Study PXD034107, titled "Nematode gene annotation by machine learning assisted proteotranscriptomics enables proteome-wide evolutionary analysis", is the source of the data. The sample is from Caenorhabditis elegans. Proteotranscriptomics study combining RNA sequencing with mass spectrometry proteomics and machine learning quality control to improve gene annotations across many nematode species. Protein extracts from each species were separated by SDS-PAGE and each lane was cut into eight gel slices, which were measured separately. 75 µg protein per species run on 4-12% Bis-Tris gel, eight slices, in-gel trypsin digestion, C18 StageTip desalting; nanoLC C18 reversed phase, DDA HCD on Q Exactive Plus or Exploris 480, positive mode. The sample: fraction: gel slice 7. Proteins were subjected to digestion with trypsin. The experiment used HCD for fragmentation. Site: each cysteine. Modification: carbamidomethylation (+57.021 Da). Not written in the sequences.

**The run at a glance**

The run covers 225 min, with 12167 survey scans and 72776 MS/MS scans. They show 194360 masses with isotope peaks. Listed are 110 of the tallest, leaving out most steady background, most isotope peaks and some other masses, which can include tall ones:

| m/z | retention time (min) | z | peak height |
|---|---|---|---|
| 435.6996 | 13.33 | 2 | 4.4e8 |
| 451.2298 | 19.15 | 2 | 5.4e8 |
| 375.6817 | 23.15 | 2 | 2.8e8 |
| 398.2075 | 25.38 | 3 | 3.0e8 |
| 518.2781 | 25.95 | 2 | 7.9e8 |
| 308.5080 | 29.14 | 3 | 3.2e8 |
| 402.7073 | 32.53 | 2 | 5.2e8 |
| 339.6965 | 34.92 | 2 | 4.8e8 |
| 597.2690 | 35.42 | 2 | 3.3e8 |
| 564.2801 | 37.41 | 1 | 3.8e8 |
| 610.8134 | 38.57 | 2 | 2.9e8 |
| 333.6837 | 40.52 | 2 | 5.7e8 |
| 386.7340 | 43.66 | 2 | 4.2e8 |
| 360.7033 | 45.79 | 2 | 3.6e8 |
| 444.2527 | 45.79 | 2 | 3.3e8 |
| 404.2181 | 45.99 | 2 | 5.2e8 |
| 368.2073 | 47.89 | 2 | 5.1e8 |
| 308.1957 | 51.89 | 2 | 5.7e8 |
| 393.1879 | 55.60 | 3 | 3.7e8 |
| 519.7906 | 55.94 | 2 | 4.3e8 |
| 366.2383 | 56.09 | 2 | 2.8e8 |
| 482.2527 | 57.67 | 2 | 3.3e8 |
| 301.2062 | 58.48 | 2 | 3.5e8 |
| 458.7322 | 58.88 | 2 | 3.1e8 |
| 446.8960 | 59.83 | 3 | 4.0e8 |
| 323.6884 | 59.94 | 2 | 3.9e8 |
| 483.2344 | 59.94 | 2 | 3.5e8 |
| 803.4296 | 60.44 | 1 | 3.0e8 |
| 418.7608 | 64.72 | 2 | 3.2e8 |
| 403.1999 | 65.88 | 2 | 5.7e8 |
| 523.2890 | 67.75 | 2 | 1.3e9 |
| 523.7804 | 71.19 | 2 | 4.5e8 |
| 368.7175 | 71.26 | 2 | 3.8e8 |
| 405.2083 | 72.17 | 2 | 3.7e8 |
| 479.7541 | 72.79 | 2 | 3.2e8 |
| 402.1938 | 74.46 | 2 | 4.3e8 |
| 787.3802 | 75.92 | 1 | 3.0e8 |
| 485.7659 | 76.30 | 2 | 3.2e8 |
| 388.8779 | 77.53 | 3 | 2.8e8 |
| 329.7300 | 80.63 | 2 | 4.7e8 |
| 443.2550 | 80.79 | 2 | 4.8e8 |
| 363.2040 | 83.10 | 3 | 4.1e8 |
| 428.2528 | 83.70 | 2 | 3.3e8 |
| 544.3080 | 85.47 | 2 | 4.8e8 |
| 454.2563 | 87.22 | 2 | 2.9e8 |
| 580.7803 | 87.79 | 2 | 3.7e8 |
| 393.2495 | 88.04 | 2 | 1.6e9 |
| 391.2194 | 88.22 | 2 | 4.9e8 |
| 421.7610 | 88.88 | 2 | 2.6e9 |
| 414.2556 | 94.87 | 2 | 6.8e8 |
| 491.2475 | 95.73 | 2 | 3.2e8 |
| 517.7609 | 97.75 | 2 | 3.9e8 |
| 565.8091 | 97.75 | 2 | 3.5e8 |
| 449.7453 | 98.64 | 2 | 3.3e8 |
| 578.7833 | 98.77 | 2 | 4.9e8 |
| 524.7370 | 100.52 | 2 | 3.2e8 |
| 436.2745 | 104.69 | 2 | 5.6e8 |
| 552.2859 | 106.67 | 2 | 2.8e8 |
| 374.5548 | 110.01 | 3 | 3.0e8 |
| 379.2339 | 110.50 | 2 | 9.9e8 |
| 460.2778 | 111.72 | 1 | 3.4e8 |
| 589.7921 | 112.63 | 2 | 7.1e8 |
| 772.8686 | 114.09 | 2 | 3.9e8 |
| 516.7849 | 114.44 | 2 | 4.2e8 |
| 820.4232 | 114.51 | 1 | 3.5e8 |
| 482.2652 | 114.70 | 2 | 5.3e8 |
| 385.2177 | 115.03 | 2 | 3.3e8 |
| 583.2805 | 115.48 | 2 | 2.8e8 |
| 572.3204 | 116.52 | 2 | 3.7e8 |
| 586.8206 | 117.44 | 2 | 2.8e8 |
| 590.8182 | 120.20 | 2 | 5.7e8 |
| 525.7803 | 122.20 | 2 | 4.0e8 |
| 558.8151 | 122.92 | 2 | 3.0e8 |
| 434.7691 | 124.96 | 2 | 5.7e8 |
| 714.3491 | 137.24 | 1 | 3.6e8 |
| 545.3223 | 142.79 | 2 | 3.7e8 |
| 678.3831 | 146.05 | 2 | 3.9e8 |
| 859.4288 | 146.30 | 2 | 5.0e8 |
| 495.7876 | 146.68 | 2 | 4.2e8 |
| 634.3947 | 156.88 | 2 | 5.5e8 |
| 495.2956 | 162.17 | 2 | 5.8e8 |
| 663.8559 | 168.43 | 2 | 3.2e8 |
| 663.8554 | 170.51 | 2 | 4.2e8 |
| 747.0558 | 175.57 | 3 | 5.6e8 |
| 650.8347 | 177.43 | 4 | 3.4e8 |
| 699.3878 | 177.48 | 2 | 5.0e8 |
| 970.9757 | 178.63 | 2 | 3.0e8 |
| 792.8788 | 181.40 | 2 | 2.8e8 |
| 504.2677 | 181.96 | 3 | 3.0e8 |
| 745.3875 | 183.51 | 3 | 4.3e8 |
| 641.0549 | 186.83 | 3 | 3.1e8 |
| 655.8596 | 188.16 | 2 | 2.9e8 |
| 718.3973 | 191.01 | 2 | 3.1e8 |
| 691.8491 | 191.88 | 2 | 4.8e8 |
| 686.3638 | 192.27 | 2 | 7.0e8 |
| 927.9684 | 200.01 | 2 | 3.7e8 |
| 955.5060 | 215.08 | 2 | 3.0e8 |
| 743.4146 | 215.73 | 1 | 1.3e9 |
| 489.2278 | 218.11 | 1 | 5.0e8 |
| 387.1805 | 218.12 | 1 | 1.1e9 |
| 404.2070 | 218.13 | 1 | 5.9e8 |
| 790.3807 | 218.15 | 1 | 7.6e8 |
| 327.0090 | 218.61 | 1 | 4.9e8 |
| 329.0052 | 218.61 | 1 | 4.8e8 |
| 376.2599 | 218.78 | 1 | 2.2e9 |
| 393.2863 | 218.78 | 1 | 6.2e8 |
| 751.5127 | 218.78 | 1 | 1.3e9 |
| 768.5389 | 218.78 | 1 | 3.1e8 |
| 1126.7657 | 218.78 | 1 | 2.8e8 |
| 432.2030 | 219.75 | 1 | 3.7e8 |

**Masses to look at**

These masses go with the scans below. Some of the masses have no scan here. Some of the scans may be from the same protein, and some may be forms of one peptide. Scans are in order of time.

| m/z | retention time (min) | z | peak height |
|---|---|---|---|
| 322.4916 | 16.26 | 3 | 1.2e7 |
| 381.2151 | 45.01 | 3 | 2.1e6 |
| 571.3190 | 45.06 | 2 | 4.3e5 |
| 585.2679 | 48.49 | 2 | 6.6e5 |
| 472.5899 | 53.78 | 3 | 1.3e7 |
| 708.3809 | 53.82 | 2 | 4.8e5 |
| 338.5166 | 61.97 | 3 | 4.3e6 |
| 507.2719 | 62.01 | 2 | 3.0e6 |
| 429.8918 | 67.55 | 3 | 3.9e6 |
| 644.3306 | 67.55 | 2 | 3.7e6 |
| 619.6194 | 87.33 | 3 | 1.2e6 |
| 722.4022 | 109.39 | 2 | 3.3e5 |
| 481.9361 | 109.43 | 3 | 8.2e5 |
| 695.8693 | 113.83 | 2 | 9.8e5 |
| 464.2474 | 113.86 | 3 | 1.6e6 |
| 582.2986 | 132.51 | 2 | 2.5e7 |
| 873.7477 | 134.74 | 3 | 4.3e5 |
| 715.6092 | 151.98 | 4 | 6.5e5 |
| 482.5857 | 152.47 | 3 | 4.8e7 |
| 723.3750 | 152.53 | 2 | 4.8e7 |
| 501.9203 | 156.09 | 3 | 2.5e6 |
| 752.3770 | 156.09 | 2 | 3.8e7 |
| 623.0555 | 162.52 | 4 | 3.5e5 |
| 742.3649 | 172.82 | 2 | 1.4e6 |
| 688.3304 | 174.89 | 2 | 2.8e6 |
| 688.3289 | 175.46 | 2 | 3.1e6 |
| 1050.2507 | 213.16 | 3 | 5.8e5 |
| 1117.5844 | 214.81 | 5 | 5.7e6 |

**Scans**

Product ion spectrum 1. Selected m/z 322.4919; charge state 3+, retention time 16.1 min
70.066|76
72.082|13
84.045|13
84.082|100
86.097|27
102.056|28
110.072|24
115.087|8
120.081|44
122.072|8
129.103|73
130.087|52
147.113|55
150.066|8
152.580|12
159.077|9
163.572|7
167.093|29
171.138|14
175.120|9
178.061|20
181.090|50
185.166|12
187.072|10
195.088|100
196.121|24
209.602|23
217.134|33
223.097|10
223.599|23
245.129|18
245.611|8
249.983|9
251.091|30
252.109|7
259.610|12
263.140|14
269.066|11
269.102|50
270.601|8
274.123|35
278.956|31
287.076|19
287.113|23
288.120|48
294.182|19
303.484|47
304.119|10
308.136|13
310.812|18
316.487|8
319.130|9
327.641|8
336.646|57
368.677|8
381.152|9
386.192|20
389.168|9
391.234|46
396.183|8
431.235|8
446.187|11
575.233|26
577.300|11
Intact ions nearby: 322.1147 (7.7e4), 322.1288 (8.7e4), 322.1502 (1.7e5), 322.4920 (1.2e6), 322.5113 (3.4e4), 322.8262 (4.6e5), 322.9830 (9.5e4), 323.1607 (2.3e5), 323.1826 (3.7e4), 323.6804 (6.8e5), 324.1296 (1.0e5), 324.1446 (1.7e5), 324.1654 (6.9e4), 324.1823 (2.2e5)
Match: GGGHHEPFK
Estimated confidence: 60%
Not ruled out: other, probability 40%
Annotation: K-NH3 immonium 84.082, P immonium 70.066, y1-H2O 129.103, b7²⁺ 336.646, y1 147.113, y1-NH3 130.087, b6²⁺ 288.120, y8³⁺ 303.484, y3 391.234, F immonium 120.081, E immonium 102.056, b6 575.233, H immonium 110.072, y3²⁺ 196.121, b5²⁺ 223.599, y2 294.182, E-H2O immonium 84.045, b5 446.187, int. GGHH 389.168, b7-H2O²⁺ 327.641, parent-H2O³⁺ 316.487, int. GGH 252.109

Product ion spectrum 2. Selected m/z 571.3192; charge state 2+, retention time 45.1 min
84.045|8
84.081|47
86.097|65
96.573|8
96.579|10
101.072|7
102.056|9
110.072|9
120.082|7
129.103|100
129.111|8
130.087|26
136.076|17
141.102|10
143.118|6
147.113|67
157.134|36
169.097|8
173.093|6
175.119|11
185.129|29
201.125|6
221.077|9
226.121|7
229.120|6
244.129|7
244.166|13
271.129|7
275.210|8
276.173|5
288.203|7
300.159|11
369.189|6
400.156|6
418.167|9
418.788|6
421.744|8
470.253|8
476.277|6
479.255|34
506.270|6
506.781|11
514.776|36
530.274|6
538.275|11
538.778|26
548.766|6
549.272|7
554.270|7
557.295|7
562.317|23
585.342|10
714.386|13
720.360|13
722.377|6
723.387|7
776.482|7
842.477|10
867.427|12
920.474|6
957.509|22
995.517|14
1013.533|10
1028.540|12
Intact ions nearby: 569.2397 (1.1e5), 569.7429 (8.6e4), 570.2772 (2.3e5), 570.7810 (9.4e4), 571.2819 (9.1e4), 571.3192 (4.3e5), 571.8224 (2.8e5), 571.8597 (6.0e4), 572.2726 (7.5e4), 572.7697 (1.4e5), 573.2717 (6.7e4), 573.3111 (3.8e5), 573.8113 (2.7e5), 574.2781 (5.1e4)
Match: LADKEYFKK
Estimated confidence: 99%
Source protein: RNAi-Induced Longevity (ril-1, O17694, Caenorhabditis elegans)
Annotation: y1-H2O 129.103, y1 147.113, L/I immonium 86.097, K-NH3 immonium 84.081, y8²⁺ 514.776, a2 157.134, y7²⁺ 479.255, b2 185.129, y1-NH3 130.087, parent-H2O²⁺ 562.317, y7 957.509, Y immonium 136.076, b8 995.517, y5 714.386, b6 720.360, y8 1028.540, b7 867.427, b3 300.159, y4 585.342, y6 842.477, E immonium 102.056, y7-H2O²⁺ 470.253, y6²⁺ 421.744, y2 275.210, E-H2O immonium 84.045, F immonium 120.082, int. DK 244.129, b5 557.295, y8-NH3²⁺ 506.270, int. FK 276.173

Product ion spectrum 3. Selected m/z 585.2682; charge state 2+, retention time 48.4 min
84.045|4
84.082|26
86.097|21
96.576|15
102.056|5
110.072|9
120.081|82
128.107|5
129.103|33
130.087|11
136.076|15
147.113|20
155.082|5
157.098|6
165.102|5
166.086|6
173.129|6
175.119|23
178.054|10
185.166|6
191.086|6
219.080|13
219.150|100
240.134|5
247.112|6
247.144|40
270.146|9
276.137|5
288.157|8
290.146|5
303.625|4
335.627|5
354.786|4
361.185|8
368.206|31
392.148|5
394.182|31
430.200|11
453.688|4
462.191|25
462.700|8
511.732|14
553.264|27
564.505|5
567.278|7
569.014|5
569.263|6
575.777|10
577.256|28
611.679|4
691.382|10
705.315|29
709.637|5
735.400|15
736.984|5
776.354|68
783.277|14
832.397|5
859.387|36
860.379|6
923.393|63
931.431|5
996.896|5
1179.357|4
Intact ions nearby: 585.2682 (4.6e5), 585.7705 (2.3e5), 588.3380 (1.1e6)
Match: FVM(+15.99)AQDTADR
Estimated confidence: 99%
Source protein: Paramyosin (unc-15, P10567, Caenorhabditis elegans)
Annotation: a2 219.150, F immonium 120.081, y7 776.354, y8 923.393, b2 247.144, y8-CH4SO 859.387, b3 394.182, y6 705.315, y5 577.256, parent-CH4SO²⁺ 553.264, y8²⁺ 462.191, y1 175.119, y9²⁺ 511.732, int. M(+15.99)A 219.080, y8-CH4SO²⁺ 430.200, y3 361.185, int. M(+15.99)A-CO 191.086, int. VM(+15.99) 247.112, y2 290.146, y8-NH3²⁺ 453.688, Q-NH3 immonium 84.045

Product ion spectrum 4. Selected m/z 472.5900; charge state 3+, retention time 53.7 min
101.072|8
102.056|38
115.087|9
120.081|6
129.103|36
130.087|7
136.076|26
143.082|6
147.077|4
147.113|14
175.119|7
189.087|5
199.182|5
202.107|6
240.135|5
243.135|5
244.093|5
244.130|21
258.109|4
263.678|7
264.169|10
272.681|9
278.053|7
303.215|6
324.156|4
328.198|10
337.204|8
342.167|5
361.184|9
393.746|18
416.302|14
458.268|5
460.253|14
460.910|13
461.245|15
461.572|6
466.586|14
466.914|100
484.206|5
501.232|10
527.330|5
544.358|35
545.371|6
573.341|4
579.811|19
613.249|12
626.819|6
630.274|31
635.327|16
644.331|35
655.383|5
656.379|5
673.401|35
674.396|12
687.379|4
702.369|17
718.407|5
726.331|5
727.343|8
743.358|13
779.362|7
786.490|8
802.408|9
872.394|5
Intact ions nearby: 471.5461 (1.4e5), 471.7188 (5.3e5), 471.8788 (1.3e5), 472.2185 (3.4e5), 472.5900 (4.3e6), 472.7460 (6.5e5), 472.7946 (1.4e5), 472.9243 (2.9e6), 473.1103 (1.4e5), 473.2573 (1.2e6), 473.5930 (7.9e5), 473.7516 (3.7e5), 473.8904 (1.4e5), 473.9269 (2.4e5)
Match: KENEELEQIRK
Estimated confidence: 99%
Source protein: Troponin T (tnt-2, Q7Z072, Caenorhabditis elegans)
Annotation: parent-NH3³⁺ 466.914, E immonium 102.056, y1-H2O 129.103, y5 673.401, y10²⁺ 644.331, y4 544.358, b5 630.274, y9²⁺ 579.811, y6²⁺ 393.746, b10²⁺ 635.327, parent-H2O³⁺ 466.586, y1 147.113, y3 416.302, b6 743.358, b5-NH3 613.249, y4-NH3²⁺ 264.169, y5-H2O²⁺ 328.198, b4 501.232, y4²⁺ 272.681, y6 786.490, Q immonium 101.072, y5²⁺ 337.204, y1-NH3 130.087, b10-NH3²⁺ 626.819, y2 303.215, y4-NH3 527.330, b2-H2O 240.135, int. EN 244.093, y7²⁺ 458.268, y5-NH3 656.379, int. EL 243.135, b6-NH3 726.331, b7 872.394, b4-NH3 484.206, int. EQ 258.109

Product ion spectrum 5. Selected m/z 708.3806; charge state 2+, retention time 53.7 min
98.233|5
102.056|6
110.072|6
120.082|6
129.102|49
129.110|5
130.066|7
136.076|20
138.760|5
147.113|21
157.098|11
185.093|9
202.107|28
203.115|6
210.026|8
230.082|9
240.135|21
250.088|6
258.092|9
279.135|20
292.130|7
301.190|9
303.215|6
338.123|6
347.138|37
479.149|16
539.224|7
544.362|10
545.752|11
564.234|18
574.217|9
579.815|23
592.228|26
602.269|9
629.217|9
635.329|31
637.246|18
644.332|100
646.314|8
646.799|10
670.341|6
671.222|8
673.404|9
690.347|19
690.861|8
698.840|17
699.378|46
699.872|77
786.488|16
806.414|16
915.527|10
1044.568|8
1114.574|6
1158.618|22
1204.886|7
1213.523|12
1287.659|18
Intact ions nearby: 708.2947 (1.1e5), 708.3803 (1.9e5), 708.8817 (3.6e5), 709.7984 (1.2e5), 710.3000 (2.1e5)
The same neutral mass as scan 4, at another charge and at about the same time. The peaks in common include scan 4's b10²⁺, y1, y2, y4, y5, y6, y9²⁺ and y10²⁺.
Match: KENEELEQIRK
Estimated confidence: 99%
Source protein: Troponin T (tnt-2, Q7Z072, Caenorhabditis elegans)
Annotation: y10²⁺ 644.332, parent-NH3²⁺ 699.872, y1-H2O 129.102, parent-H2O²⁺ 699.378, b10²⁺ 635.329, y9²⁺ 579.815, y9 1158.618, b2-H2O 240.135, y1 147.113, y10 1287.659, y6 786.488, y7 915.527, y4 544.362, y5 673.404, y8 1044.568, E immonium 102.056, y2 303.215

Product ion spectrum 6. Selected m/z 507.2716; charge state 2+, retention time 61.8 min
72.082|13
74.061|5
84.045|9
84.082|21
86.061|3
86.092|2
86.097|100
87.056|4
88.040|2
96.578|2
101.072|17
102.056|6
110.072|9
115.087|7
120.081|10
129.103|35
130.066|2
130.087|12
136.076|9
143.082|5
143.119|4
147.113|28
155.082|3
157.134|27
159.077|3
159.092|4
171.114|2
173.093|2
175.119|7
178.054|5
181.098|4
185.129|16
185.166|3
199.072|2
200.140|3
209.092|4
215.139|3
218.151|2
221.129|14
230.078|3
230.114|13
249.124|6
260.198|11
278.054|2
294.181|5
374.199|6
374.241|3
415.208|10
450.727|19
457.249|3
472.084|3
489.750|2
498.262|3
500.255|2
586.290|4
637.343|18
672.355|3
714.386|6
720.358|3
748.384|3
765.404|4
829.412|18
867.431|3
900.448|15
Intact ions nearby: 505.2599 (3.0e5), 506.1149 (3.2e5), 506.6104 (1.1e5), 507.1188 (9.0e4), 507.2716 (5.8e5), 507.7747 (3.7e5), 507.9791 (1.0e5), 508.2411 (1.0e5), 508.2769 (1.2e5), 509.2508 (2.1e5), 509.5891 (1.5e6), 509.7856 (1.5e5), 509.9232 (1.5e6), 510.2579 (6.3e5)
Compared with scan 2, this peptide measures about 128.10 Da lighter. Shared peaks include that scan's b2, b6, b7 and y1. Moved by the same mass, divided by the ion's charge: scan 2's y4 to 457.249 (y3 here), y5 to 586.290 (y4 here), y6 to 714.386 (y5 here), y7 to 829.412 (y6 here), y7²⁺ to 415.208 (y6²⁺ here).
Match: LADKEYFK
Estimated confidence: 99%
Source protein: RNAi-Induced Longevity (ril-1, O17694, Caenorhabditis elegans)
Annotation: L/I immonium 86.097, y1-H2O 129.103, y1 147.113, a2 157.134, K-NH3 immonium 84.082, y7²⁺ 450.727, y6 829.412, b2 185.129, y7 900.448, y1-NH3 130.087, y6²⁺ 415.208, F immonium 120.081, E-H2O immonium 84.045, Y immonium 136.076, y5 714.386, E immonium 102.056, y2 294.181, y4 586.290, parent-H2O²⁺ 498.262, b7 867.431, y3 457.249, b6 720.358, D immonium 88.040

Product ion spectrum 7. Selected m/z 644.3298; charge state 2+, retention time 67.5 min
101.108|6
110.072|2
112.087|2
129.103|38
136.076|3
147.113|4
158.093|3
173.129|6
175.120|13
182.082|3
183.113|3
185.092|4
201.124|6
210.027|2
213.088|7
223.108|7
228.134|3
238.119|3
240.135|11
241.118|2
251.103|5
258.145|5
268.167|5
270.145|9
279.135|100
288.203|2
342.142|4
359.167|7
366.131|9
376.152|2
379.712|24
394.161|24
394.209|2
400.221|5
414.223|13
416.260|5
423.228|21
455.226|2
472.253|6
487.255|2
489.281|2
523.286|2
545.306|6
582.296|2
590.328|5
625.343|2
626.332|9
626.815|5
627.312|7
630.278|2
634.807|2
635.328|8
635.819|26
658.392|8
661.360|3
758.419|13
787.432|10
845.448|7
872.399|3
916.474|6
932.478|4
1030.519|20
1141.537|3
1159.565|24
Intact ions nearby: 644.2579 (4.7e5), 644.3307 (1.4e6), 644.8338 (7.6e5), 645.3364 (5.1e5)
Compared with scan 5, this peptide measures about 128.10 Da lighter. Shifted by that mass: scan 5's y2 to 175.120 (y1 here), y4 to 416.260 (y3 here), y5 to 545.306 (y4 here), y6 to 658.392 (y5 here), y7 to 787.432 (y6 here).
Match: KENEELEQIR
Estimated confidence: 90%
Source protein: Troponin T (tnt-2, Q7Z072, Caenorhabditis elegans)
Annotation: parent-NH3²⁺ 635.819, y9 1159.565, y8 1030.519, y1 175.120, b2-H2O 240.135, y6 787.432, y5 658.392, parent-H2O²⁺ 635.328, y7 916.474, a1 101.108, y4 545.306, b2 258.145, y3 416.260, b7 872.399, y1-NH3 158.093, b2-NH3 241.118, b5 630.278, y2 288.203, R-NH3 immonium 112.087

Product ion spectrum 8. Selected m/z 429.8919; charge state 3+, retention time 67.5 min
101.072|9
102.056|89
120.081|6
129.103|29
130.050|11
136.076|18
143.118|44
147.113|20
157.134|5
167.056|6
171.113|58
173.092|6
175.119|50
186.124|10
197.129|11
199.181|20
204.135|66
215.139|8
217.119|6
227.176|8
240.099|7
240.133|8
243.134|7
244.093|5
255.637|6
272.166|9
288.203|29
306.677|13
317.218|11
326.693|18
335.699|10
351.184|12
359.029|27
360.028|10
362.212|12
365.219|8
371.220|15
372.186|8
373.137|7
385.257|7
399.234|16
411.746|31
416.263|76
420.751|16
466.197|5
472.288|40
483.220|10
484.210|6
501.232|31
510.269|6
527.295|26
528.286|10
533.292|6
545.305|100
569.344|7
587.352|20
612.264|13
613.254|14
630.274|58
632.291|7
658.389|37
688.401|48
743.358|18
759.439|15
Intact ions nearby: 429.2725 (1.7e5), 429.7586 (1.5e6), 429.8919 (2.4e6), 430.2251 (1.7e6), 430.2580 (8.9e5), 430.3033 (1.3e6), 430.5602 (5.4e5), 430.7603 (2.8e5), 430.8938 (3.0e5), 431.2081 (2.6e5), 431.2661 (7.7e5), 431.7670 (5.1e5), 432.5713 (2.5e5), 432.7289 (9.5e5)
Same neutral mass as scan 7, at another charge and at about the same time. Recurring here: that scan's b5, y1, y2, y3, y4 and y5.
Match: KENEELEQIR
Estimated confidence: 99%
Source protein: Troponin T (tnt-2, Q7Z072, Caenorhabditis elegans)
Annotation: y4 545.305, E immonium 102.056, y3 416.263, b5 630.274, y1 175.119, y5 658.389, b4 501.232, y2 288.203, y4-H2O 527.295, b6 743.358, y3-NH3 399.234, b5-NH3 613.254, b5-H2O 612.264, b4-H2O 483.220, Q immonium 101.072, b3 372.186, b2-H2O 240.133, int. ENE 373.137

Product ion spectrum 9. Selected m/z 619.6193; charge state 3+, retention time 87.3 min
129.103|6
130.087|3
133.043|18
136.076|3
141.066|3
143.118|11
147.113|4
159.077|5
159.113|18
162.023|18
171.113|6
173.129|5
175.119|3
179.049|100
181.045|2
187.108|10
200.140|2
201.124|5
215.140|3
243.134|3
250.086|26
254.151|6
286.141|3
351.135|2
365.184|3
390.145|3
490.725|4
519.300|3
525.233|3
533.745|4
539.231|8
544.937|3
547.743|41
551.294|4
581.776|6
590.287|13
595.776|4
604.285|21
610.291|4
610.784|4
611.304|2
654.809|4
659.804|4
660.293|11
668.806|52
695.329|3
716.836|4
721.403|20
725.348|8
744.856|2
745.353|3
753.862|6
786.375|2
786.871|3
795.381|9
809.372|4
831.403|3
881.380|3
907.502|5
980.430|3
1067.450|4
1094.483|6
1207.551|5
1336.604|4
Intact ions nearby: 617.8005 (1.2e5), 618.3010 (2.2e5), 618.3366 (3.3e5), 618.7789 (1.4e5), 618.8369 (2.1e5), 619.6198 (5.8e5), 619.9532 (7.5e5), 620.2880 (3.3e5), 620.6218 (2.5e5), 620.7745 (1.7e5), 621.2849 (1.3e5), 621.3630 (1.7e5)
Match: TGVHHYNGNNIELGTAC
Estimated confidence: 99%
Source protein: Large ribosomal subunit protein eL30 (rpl-30, Q9XWS4, Caenorhabditis elegans)
Annotation: y1 179.049, b12²⁺ 668.806, b10²⁺ 547.743, y2 250.086, b11²⁺ 604.285, C(cam) immonium 133.043, b12-NH3²⁺ 660.293, int. LG-CO 143.118, b15-H2O²⁺ 795.381, b13²⁺ 725.348, b10-NH3²⁺ 539.231, int. LG 171.113, b10 1094.483, b14²⁺ 753.862, b11 1207.551, b2 159.077, b11-NH3²⁺ 595.776, b12-H2O²⁺ 659.804, b13-NH3²⁺ 716.836, b7 809.372, b9²⁺ 490.725, b12 1336.604, y7-H2O 745.353, Y immonium 136.076, b2-H2O 141.066, int. IE-CO 215.140, y4-H2O 390.145, b6 695.329, b9 980.430, int. IE 243.134, b14-H2O²⁺ 744.856, y3 351.135

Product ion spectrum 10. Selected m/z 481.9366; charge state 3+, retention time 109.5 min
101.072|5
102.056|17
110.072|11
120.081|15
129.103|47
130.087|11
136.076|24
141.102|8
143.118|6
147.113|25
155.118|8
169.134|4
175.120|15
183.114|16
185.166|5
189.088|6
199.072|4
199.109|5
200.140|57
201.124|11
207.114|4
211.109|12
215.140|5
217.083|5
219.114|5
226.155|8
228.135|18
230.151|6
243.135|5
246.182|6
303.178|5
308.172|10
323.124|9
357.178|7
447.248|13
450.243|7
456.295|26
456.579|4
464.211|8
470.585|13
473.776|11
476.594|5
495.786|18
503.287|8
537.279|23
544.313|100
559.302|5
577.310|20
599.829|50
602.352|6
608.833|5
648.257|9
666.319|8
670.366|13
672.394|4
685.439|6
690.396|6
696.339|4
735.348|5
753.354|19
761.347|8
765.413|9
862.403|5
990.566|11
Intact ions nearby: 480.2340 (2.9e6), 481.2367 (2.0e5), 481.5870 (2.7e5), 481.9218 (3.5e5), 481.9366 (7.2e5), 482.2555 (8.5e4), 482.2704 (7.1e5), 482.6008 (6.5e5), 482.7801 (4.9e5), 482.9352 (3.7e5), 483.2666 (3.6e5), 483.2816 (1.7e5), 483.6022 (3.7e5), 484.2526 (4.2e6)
Match: NLEPPKYVEQVK
Estimated confidence: 99%
Source protein: Troponin T (tnt-2, Q7Z072, Caenorhabditis elegans)
Annotation: y9²⁺ 544.313, a2 200.140, y10-H2O²⁺ 599.829, y1-H2O 129.103, y1 147.113, Y immonium 136.076, y8²⁺ 495.786, b2 228.135, E immonium 102.056, b2-NH3 211.109, y1-NH3 130.087, y8 990.566, y6 765.413, int. PK 226.155, y4 503.287, b3 357.178, y2 246.182, y5 602.352, y10²⁺ 608.833, int. LE-CO 215.140, Q immonium 101.072, int. LE 243.135

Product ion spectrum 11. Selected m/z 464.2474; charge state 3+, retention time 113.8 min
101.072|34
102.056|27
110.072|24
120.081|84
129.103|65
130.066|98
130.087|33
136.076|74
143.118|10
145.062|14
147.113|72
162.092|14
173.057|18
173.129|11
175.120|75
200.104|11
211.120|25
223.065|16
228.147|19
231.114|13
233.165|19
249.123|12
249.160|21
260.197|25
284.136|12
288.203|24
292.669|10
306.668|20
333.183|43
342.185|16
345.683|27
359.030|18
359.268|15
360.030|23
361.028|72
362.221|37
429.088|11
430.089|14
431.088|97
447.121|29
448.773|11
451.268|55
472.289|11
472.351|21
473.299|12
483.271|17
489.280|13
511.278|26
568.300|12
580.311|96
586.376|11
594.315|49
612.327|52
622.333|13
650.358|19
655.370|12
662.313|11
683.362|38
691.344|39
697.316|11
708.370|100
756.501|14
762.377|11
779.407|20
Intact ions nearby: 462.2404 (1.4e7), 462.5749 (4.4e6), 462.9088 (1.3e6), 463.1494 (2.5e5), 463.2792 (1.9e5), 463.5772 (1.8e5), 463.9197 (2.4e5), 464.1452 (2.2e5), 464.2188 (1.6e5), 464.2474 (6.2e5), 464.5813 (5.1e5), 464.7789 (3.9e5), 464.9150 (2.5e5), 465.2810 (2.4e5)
Match: ARPWTAQEYLR
Estimated confidence: 99%
Source protein: RNAi-Induced Longevity (ril-1, O17694, Caenorhabditis elegans)
Annotation: y5 708.370, y4 580.311, y1 175.120, Y immonium 136.076, y3 451.268, b5 612.327, b5-H2O 594.315, b6-H2O²⁺ 333.183, y5-NH3 691.344, b6 683.362, Q immonium 101.072, y5-H2O²⁺ 345.683, E immonium 102.056, b4 511.278, b2-NH3 211.120, y2 288.203, y6 779.407, b5²⁺ 306.668, b2 228.147, b6²⁺ 342.185, a6 655.370, y6-NH3 762.377, int. AQ 200.104

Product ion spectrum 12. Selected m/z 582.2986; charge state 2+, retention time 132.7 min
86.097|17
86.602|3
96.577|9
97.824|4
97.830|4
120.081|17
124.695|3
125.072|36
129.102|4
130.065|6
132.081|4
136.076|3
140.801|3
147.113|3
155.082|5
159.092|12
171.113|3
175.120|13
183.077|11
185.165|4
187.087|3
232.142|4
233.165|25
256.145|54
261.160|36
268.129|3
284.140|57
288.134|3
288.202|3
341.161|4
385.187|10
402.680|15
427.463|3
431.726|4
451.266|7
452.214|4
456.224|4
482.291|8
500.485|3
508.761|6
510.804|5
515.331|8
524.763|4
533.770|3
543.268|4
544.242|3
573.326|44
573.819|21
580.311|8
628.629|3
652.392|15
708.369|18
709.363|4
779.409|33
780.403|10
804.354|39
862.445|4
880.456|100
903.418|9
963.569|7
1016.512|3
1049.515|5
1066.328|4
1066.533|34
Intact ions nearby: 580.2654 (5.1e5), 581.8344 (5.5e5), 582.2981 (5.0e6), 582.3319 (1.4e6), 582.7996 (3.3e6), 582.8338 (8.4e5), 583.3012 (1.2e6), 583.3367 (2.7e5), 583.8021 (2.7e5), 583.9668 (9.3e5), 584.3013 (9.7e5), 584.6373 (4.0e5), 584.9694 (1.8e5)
Relative to scan 11, this peptide measures about 227.14 Da lighter. Shared peaks include scan 11's y1, y2, y3, y4, y5 and y6. Moved by the same mass: that scan's b4 to 284.140 (b2 here), b5 to 385.187 (b3 here), b6 to 456.224 (b4 here).
Match: PWTAQEYLR
Estimated confidence: 99%
Source protein: RNAi-Induced Longevity (ril-1, O17694, Caenorhabditis elegans)
Annotation: y7 880.456, b2 284.140, a2 256.145, y8 1066.533, y6 779.409, y5 708.369, L/I immonium 86.097, y1 175.120, W immonium 159.092, b3 385.187, y4 580.311, y3 451.266, y8-NH3 1049.515, b4 456.224, y8-H2O²⁺ 524.763, y7-H2O 862.445, y7-H2O²⁺ 431.726, y8²⁺ 533.770, y2 288.202, int. WT 288.134, Y immonium 136.076

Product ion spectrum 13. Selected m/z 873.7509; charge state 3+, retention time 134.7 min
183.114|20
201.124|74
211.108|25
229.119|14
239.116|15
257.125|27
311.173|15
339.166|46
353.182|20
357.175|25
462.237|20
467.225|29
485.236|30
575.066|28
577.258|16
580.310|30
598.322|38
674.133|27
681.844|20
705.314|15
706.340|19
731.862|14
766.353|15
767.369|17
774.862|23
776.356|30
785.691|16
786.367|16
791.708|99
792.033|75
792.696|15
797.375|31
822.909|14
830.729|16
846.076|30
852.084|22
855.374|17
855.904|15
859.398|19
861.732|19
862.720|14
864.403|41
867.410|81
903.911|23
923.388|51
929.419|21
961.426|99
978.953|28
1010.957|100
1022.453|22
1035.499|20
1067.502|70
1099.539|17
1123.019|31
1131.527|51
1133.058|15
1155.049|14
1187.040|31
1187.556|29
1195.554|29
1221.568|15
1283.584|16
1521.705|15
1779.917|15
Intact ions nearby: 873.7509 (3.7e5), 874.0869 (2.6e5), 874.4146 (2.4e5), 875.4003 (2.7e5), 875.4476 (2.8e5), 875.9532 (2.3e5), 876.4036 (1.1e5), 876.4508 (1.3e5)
Match: EVQQLVDEEHKNFVM(+15.99)AQDTADR selected as M+1
Estimated confidence: 99%
Source protein: Paramyosin (unc-15, P10567, Caenorhabditis elegans)
Annotation: y17²⁺ 1010.957, y16²⁺ 961.426, parent-H2O³⁺ 867.410, a2 201.124, y18²⁺ 1067.502, y8 923.388, y19²⁺ 1131.527, b3-H2O 339.166, b5 598.322, y20-NH3²⁺ 1187.040, y19-NH3²⁺ 1123.019, y20³⁺ 797.375, y7 776.356, b4 485.236, b5-H2O 580.310, y20²⁺ 1195.554, b4-H2O 467.225, y17-CH4SO²⁺ 978.953, int. QQ 257.125, b3 357.175, b2-H2O 211.108, y15²⁺ 903.911, y13²⁺ 774.862, y9 1022.453, parent-CH4SO³⁺ 852.084, y16-CH4SO²⁺ 929.419, y4 462.237, y18-CH4SO²⁺ 1035.499, y8-CH4SO 859.398, y12²⁺ 706.340, y5 577.258, y11 1283.584, y6 705.314, y13-NH3²⁺ 766.353, b2 229.119

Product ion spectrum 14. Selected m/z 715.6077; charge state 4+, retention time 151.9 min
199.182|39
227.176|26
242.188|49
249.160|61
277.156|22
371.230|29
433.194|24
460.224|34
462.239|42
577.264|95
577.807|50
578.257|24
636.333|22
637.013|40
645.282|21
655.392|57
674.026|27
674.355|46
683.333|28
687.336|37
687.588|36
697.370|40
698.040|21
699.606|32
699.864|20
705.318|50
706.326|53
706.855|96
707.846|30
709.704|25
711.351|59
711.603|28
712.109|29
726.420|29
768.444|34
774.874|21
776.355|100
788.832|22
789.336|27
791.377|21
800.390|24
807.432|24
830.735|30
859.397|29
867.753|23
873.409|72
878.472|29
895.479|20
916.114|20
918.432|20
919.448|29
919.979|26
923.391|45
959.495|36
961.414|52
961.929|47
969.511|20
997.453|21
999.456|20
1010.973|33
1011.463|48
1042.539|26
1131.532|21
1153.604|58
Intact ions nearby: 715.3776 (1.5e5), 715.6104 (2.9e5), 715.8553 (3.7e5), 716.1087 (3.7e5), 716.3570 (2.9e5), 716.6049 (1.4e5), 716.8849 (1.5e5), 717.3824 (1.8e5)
Against scan 3, the neutral mass is about 1689.88 Da heavier. Recurring here: scan 3's y5, y6, y7 and y8.
Match: IKEVQQLVDEEHKNFVM(+15.99)AQDTADR
Estimated confidence: 99%
Source protein: Paramyosin (unc-15, P10567, Caenorhabditis elegans)
Annotation: y7 776.355, y5 577.264, y22³⁺ 873.409, parent-NH3⁴⁺ 711.351, y12²⁺ 706.326, y16²⁺ 961.414, y6 705.318, b2 242.188, y8 923.391, y4 462.239, y23⁴⁺ 687.336, y23⁴⁺ M+1 687.588, y17²⁺ 1010.973, parent-CH4SO⁴⁺ 699.606, b6 726.420, y8-CH4SO 859.397, b3 371.230, parent-NH3⁴⁺ M+1 711.603, b17²⁺ 1042.539, y13²⁺ 774.874, y19²⁺ 1131.532, y23³⁺ 916.114

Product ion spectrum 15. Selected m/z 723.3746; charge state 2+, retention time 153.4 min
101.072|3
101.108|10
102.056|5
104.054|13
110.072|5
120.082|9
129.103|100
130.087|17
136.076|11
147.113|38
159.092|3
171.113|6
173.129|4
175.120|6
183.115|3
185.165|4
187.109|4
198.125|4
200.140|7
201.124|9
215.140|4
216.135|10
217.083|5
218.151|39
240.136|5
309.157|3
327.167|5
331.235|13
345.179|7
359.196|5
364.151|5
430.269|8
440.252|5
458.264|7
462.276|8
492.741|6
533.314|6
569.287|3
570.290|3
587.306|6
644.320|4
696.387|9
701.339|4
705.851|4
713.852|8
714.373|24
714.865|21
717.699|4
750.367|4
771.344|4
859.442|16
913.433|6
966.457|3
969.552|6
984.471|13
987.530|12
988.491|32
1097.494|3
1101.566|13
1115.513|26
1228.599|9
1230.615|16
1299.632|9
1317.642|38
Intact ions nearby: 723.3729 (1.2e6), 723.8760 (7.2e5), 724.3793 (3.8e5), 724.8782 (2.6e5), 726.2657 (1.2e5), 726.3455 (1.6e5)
Match: KSEIEYYAMLAK
Estimated confidence: 99%
Source protein: Large ribosomal subunit protein eL30 (rpl-30, Q9XWS4, Caenorhabditis elegans)
Annotation: y1-H2O 129.103, y2 218.151, y1 147.113, y11 1317.642, y8 988.491, b9 1115.513, parent-H2O²⁺ 714.373, parent-NH3²⁺ 714.865, y1-NH3 130.087, y10 1230.615, y7 859.442, y9 1101.566, b8 984.471, y3 331.235, M immonium 104.054, Y immonium 136.076, b2 216.135, a1 101.108, b10 1228.599, b11 1299.632, y2-NH3 201.124, y4 462.276, a4 430.269, y2-H2O 200.140, b3 345.179, b4 458.264, y5 533.314, b7 913.433, b5 587.306, b8²⁺ 492.741, int. SE 217.083, b4-H2O 440.252, b3-H2O 327.167, E immonium 102.056, b6 750.367, b2-H2O 198.125, b9-H2O 1097.494, b8-H2O 966.457

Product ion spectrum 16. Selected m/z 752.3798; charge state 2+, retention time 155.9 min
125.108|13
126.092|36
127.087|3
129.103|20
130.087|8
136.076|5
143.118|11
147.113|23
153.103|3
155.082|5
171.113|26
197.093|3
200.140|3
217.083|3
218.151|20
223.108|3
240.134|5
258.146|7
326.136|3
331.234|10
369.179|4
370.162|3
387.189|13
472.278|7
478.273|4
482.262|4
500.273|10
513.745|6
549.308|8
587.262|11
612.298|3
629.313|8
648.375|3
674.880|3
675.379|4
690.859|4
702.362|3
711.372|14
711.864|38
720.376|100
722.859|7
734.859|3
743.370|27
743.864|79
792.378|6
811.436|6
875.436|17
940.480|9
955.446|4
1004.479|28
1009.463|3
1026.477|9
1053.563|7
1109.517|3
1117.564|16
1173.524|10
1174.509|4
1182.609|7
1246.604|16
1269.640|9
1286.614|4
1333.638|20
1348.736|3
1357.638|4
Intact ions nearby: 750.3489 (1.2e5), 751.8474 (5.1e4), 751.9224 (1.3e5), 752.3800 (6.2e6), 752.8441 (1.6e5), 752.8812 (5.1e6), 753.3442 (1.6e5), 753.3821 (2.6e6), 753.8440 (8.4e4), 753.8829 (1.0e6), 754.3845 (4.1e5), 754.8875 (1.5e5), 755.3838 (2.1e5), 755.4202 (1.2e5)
Against scan 15, this peptide measures about 58.01 Da heavier. Recurring here: that scan's y1, y2 and y3. Moved by the same mass: scan 15's b9 to 1173.524, b11 to 1357.638.
Match: (+42.01)-KSEIEYYAM(+15.99)LAK
Estimated confidence: 90%
Source protein: Large ribosomal subunit protein eL30 (rpl-30, Q9XWS4, Caenorhabditis elegans)
Annotation: parent-CH4SO²⁺ 720.376, parent-NH3²⁺ 743.864, y8 1004.479, parent-H2O²⁺ 743.370, b1 171.113, y1 147.113, y11 1333.638, y1-H2O 129.103, y2 218.151, y7 875.436, y10 1246.604, y9 1117.564, b3 387.189, b9²⁺ 587.262, a1 143.118, b4 500.273, b9 1173.524, y3 331.234, y11-CH4SO 1269.640, y8-CH4SO 940.480, b8 1026.477, y5 549.308, y1-NH3 130.087, b5 629.313, a4 472.278, b2 258.146, y10-CH4SO 1182.609, y9-CH4SO 1053.563, b8²⁺ 513.745, y7-CH4SO 811.436, b6 792.378, Y immonium 136.076, b2-H2O 240.134, b11 1357.638, b4-H2O 482.262, b7 955.446, y4 478.273, b3-H2O 369.179, y2-H2O 200.140, b9-CH4SO 1109.517, b3-NH3 370.162, b8-NH3 1009.463, y6-CH4SO 648.375, int. SE 217.083

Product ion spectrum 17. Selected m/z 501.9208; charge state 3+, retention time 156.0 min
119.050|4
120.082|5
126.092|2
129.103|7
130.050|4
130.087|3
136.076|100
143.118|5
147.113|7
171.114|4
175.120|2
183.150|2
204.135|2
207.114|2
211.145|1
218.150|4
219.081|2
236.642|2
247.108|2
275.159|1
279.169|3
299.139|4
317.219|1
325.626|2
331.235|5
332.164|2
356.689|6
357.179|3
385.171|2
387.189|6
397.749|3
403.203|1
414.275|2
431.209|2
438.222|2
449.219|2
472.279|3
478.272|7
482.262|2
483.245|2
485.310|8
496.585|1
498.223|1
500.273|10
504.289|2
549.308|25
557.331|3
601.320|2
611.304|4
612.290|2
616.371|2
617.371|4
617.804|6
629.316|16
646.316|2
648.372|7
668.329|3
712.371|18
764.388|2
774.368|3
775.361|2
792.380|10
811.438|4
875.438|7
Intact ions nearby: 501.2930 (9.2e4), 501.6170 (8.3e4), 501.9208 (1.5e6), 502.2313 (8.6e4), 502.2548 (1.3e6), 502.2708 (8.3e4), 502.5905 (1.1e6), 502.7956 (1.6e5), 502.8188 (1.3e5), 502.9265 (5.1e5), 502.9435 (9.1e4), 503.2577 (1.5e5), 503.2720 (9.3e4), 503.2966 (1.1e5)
The same neutral mass as scan 16, in a different charge state and at about the same time. The peaks in common include that scan's b5, b6, y1, y2, y3, y4, y5 and y7.
Match: (+42.01)-KSEIEYYAM(+15.99)LAK
Estimated confidence: 90%
Source protein: Large ribosomal subunit protein eL30 (rpl-30, Q9XWS4, Caenorhabditis elegans)
Annotation: Y immonium 136.076, y5 549.308, y6 712.371, b5 629.316, b6 792.380, b4 500.273, y5-CH4SO 485.310, y1-H2O 129.103, y7 875.438, y1 147.113, y6-CH4SO 648.372, y4 478.272, y6²⁺ 356.689, b3 387.189, a1 143.118, y3 331.235, y2 218.150, b5-H2O 611.304, y7-CH4SO 811.438, b1 171.114, y1-NH3 130.087, a4 472.279, b6-H2O 774.368, int. AM(+15.99)L 332.164, y7²⁺ 438.222, int. AM(+15.99) 219.081, a5 601.320, a6 764.388, b5-NH3 612.290, y4-CH4SO 414.275, b4-NH3 483.245, b4-H2O 482.262, y5²⁺ 275.159, int. AM(+15.99)LA 403.203

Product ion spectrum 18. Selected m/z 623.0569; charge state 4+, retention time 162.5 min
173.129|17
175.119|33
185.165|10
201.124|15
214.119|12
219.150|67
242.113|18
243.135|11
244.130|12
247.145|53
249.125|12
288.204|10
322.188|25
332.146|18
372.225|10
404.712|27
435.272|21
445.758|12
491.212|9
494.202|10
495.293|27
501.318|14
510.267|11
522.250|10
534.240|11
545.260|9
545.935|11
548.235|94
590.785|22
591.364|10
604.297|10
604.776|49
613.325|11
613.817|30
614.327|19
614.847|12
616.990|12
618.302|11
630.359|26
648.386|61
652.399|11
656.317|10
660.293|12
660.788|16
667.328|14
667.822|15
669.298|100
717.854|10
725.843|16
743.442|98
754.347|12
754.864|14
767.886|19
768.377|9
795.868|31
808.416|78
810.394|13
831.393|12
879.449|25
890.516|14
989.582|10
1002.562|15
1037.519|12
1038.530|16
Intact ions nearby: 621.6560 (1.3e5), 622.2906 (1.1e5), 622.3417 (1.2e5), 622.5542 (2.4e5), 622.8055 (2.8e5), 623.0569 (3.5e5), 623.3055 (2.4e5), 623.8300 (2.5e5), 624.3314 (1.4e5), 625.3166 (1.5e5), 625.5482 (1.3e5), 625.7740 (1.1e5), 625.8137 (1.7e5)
Match: TGVHHYN(+0.98)GNNIELGTACGRLFR selected as M+2
Estimated confidence: 55%
Not ruled out: TGVHHYNGN(+0.98)NIELGTACGRLFR selected as M+2, probability 10%; TGVHHYNGNN(+0.98)IELGTACGRLFR selected as M+2, probability 5%; other, probability 30%
Source protein: Large ribosomal subunit protein eL30 (rpl-30, Q9XWS4, Caenorhabditis elegans), if the peptide is right
Annotation, assuming the first: b12²⁺ 669.298, b10²⁺ 548.235, y6 808.416, y5 648.386, b11²⁺ 604.776, y1 175.119, b15-H2O²⁺ 795.868, y6²⁺ 404.712, y7 879.449, y2 322.188, y3 435.272, b12-NH3²⁺ 660.788, y9 M+1 1038.530, b13²⁺ 725.843, b14²⁺ 754.347, b12-H2O²⁺ 660.293, b16-H2O²⁺ 831.393, y9 1037.519, y9-H2O²⁺ 510.267, int. IE 243.135, parent-NH3⁴⁺ 618.302, y4 591.364, b9²⁺ 491.212

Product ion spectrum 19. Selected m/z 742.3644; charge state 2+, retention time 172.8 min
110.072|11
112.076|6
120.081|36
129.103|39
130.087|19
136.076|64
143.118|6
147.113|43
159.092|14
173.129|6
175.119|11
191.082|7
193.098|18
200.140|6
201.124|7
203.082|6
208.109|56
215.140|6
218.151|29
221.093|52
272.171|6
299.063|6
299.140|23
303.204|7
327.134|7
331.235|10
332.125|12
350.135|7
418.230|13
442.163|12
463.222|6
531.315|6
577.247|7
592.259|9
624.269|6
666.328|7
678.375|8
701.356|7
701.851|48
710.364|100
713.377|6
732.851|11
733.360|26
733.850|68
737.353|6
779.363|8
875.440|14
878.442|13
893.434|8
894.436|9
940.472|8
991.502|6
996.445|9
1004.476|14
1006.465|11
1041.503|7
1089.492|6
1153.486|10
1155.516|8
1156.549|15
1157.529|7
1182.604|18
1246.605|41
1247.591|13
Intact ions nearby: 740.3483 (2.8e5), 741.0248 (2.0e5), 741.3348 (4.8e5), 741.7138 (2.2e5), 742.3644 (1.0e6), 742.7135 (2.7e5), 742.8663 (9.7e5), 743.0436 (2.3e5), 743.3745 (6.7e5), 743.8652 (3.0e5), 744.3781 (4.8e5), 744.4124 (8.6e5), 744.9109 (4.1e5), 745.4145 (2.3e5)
Against scan 17, the neutral mass is about 20.03 Da lighter. The peaks in common include that scan's y1, y2, y3 and y7.
Match: KSEIEYYAM(+15.99)LAK + a sodium ion in place of a proton (+21.982 Da) (site open)
Estimated confidence: 90%
Source protein: Large ribosomal subunit protein eL30 (rpl-30, Q9XWS4, Caenorhabditis elegans)
Annotation: parent-CH4SO²⁺ 710.364, parent-NH3²⁺ 733.850, Y immonium 136.076, y1 147.113, y1-H2O 129.103, y2 218.151, parent-H2O²⁺ 733.360, y1-NH3 130.087, y7 875.440, y8 1004.476, b9 1153.486, y3 331.235, b5-NH3 592.259, b9²⁺ 577.247, b3-NH3 350.135, y2-NH3 201.124, b9-CH4SO 1089.492, y2-H2O 200.140, b4-NH3 463.222

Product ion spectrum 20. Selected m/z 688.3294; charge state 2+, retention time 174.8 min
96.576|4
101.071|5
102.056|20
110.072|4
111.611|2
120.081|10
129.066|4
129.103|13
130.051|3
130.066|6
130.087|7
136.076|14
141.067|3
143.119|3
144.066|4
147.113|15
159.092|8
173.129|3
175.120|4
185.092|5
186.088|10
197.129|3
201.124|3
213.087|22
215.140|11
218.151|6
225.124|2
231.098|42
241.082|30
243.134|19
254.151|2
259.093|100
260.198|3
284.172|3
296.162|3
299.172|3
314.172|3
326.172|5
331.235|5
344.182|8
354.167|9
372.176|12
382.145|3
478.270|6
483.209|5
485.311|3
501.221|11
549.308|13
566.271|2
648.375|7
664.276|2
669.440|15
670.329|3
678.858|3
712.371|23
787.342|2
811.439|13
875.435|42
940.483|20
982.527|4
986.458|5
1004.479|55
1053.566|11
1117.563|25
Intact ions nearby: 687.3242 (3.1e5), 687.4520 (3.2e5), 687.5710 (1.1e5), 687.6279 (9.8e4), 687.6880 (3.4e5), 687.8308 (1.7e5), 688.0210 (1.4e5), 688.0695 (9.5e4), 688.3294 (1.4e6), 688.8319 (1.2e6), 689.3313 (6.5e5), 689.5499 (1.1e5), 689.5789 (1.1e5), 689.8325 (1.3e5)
Relative to scan 17, this peptide measures about 128.10 Da lighter. Shared peaks include that scan's y1, y2, y3, y4, y5, y6 and y7. Moved by the same mass: that scan's b3 to 259.093 (b2 here), b4 to 372.176 (b3 here), b5 to 501.221 (b4 here).
Match: (+42.01)-SEIEYYAM(+15.99)LAK
Estimated confidence: 75%
Not ruled out: other, probability 25%
Source protein: Large ribosomal subunit protein eL30 (rpl-30, Q9XWS4, Caenorhabditis elegans), if the peptide is right
Annotation: b2 259.093, y8 1004.479, y7 875.435, a2 231.098, b2-H2O 241.082, y9 1117.563, y6 712.371, y8-CH4SO 940.483, a1 102.056, int. EI 243.134, y1 147.113, Y immonium 136.076, y1-H2O 129.103, y5 549.308, y7-CH4SO 811.439, b3 372.176, b4 501.221, int. EI-CO 215.140, y9-CH4SO 1053.566, b3-H2O 354.167, a3 344.182, y6-CH4SO 648.375, y1-NH3 130.087, y2 218.151, y4 478.270, y8-H2O 986.458, b4-H2O 483.209, y3 331.235, b1 130.051, y5-CH4SO 485.311, y2-NH3 201.124, int. YAM(+15.99) 382.145, int. EI-H2O 225.124

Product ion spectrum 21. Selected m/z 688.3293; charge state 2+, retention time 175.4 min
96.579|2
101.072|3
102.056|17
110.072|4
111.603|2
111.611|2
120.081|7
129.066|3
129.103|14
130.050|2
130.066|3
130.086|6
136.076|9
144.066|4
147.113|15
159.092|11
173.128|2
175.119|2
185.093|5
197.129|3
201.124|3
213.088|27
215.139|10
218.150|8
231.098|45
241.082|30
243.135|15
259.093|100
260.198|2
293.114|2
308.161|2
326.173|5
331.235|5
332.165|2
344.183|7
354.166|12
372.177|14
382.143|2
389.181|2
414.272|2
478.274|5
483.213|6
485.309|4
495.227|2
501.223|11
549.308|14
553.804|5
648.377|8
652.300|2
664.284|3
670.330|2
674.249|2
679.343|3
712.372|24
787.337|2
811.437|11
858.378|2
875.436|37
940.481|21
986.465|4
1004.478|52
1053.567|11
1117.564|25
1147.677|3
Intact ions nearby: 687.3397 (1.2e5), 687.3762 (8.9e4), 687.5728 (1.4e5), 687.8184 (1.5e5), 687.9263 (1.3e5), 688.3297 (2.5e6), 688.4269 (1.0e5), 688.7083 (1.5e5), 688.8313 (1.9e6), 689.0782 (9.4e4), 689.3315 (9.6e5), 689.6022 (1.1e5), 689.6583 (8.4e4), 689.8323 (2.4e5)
Against scan 17, the neutral mass is about 128.10 Da lighter. The peaks in common include scan 17's y1, y2, y3, y4, y5, y6 and y7. Moved by the same mass: scan 17's b3 to 259.093 (b2 here), b4 to 372.177 (b3 here), b5 to 501.223 (b4 here), b6 to 664.284 (b5 here).
Match: (+42.01)-SEIEYYAM(+15.99)LAK
Estimated confidence: 80%
Not ruled out: other, probability 20%
Source protein: Large ribosomal subunit protein eL30 (rpl-30, Q9XWS4, Caenorhabditis elegans), if the peptide is right
Annotation: b2 259.093, y8 1004.478, a2 231.098, y7 875.436, b2-H2O 241.082, y9 1117.564, y6 712.372, y8-CH4SO 940.481, a1 102.056, y1 147.113, int. EI 243.135, y1-H2O 129.103, y5 549.308, b3 372.177, b3-H2O 354.166, y9-CH4SO 1053.567, y7-CH4SO 811.437, b4 501.223, int. EI-CO 215.139, Y immonium 136.076, y2 218.150, y6-CH4SO 648.377, a3 344.183, y1-NH3 130.086, b4-H2O 483.213, y3 331.235, y4 478.274, y8-H2O 986.465, y5-CH4SO 485.309, b5 664.284, y2-NH3 201.124, y4-CH4SO 414.272, b1 130.050, int. YAM(+15.99)L 495.227, int. EY 293.114, int. YAM(+15.99) 382.143, int. AM(+15.99)L 332.165

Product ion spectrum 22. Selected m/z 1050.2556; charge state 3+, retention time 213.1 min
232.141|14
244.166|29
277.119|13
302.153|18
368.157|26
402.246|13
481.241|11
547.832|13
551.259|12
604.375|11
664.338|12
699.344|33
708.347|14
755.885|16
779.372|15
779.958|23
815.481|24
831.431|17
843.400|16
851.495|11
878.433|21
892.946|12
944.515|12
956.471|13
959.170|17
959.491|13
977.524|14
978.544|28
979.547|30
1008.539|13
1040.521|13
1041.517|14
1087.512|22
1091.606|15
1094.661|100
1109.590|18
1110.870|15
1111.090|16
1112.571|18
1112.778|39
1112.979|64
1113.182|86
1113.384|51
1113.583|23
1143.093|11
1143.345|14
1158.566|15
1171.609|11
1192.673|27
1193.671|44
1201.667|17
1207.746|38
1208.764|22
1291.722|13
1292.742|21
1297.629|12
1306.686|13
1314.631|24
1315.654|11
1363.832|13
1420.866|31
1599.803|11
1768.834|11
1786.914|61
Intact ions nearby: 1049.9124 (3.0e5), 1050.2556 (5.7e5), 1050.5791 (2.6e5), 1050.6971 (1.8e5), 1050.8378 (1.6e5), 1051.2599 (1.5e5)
Match: LVGAKKEEVSVCNSLTVNIHVLLTSFYK
Estimated confidence: 50%
Not ruled out: VPRPVKNSSDILTVDVGASLIRIIDVDEK, probability 5%; other, probability 45%
Annotation, assuming the first: y14-H2O²⁺ 815.481

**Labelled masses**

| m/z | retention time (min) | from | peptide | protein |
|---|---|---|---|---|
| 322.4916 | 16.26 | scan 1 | GGGHHEPFK (uncertain) | - |
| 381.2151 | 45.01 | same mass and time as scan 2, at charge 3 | LADKEYFKK | ril-1 |
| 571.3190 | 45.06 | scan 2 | LADKEYFKK | ril-1 |
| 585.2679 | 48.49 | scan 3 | FVM(+15.99)AQDTADR | unc-15 |
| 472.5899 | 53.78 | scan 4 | KENEELEQIRK | tnt-2 |
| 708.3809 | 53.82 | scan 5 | KENEELEQIRK | tnt-2 |
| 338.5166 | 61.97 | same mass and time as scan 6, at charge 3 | LADKEYFK | ril-1 |
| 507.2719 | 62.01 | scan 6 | LADKEYFK | ril-1 |
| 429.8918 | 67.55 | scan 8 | KENEELEQIR | tnt-2 |
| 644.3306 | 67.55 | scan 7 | KENEELEQIR | tnt-2 |
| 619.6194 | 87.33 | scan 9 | TGVHHYNGNNIELGTAC | rpl-30 |
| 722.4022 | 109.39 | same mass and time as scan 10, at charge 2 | NLEPPKYVEQVK | tnt-2 |
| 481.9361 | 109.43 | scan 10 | NLEPPKYVEQVK | tnt-2 |
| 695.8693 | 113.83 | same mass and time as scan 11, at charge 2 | ARPWTAQEYLR | ril-1 |
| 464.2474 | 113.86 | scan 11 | ARPWTAQEYLR | ril-1 |
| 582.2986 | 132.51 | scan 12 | PWTAQEYLR | ril-1 |
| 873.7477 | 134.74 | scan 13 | EVQQLVDEEHKNFVM(+15.99)AQDTADR selected as M+1 | unc-15 |
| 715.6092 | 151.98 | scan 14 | IKEVQQLVDEEHKNFVM(+15.99)AQDTADR | unc-15 |
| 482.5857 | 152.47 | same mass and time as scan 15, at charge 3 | KSEIEYYAMLAK | rpl-30 |
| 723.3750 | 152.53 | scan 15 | KSEIEYYAMLAK | rpl-30 |
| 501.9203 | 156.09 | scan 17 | (+42.01)-KSEIEYYAM(+15.99)LAK | rpl-30 |
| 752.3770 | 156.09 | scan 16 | (+42.01)-KSEIEYYAM(+15.99)LAK | rpl-30 |
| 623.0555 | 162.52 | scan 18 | TGVHHYN(+0.98)GNNIELGTACGRLFR selected as M+2 (uncertain) | rpl-30, if the peptide is right |
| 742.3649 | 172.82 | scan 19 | KSEIEYYAM(+15.99)LAK, carrying a sodium ion in place of a proton (+21.982 Da) at an undetermined site | rpl-30 |
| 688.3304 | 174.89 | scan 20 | (+42.01)-SEIEYYAM(+15.99)LAK (uncertain) | rpl-30, if the peptide is right |
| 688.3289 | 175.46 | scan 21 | (+42.01)-SEIEYYAM(+15.99)LAK (uncertain) | rpl-30, if the peptide is right |
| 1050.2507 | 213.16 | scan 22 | LVGAKKEEVSVCNSLTVNIHVLLTSFYK (only a guess) | - |
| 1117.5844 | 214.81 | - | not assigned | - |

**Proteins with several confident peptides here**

- Scans 2, 6, 11 and 12: 4 peptides of RNAi-Induced Longevity (ril-1, O17694, Caenorhabditis elegans). These scans cover residues 42-52 and 116-124 of its 139 residues.
- Scans 3, 13 and 14: 3 peptides of Paramyosin (unc-15, P10567, Caenorhabditis elegans). These scans cover residues 775-798 of its 872 residues.
- Scans 4, 5, 7, 8 and 10: 3 peptides of Troponin T (tnt-2, Q7Z072, Caenorhabditis elegans). These scans cover residues 354-376 of its 428 residues.
- Scans 9, 15, 16, 17 and 19: 2 peptides of Large ribosomal subunit protein eL30 (rpl-30, Q9XWS4, Caenorhabditis elegans). These scans cover residues 59-87 of its 115 residues. Scans 18, 20 and 21 may belong here too.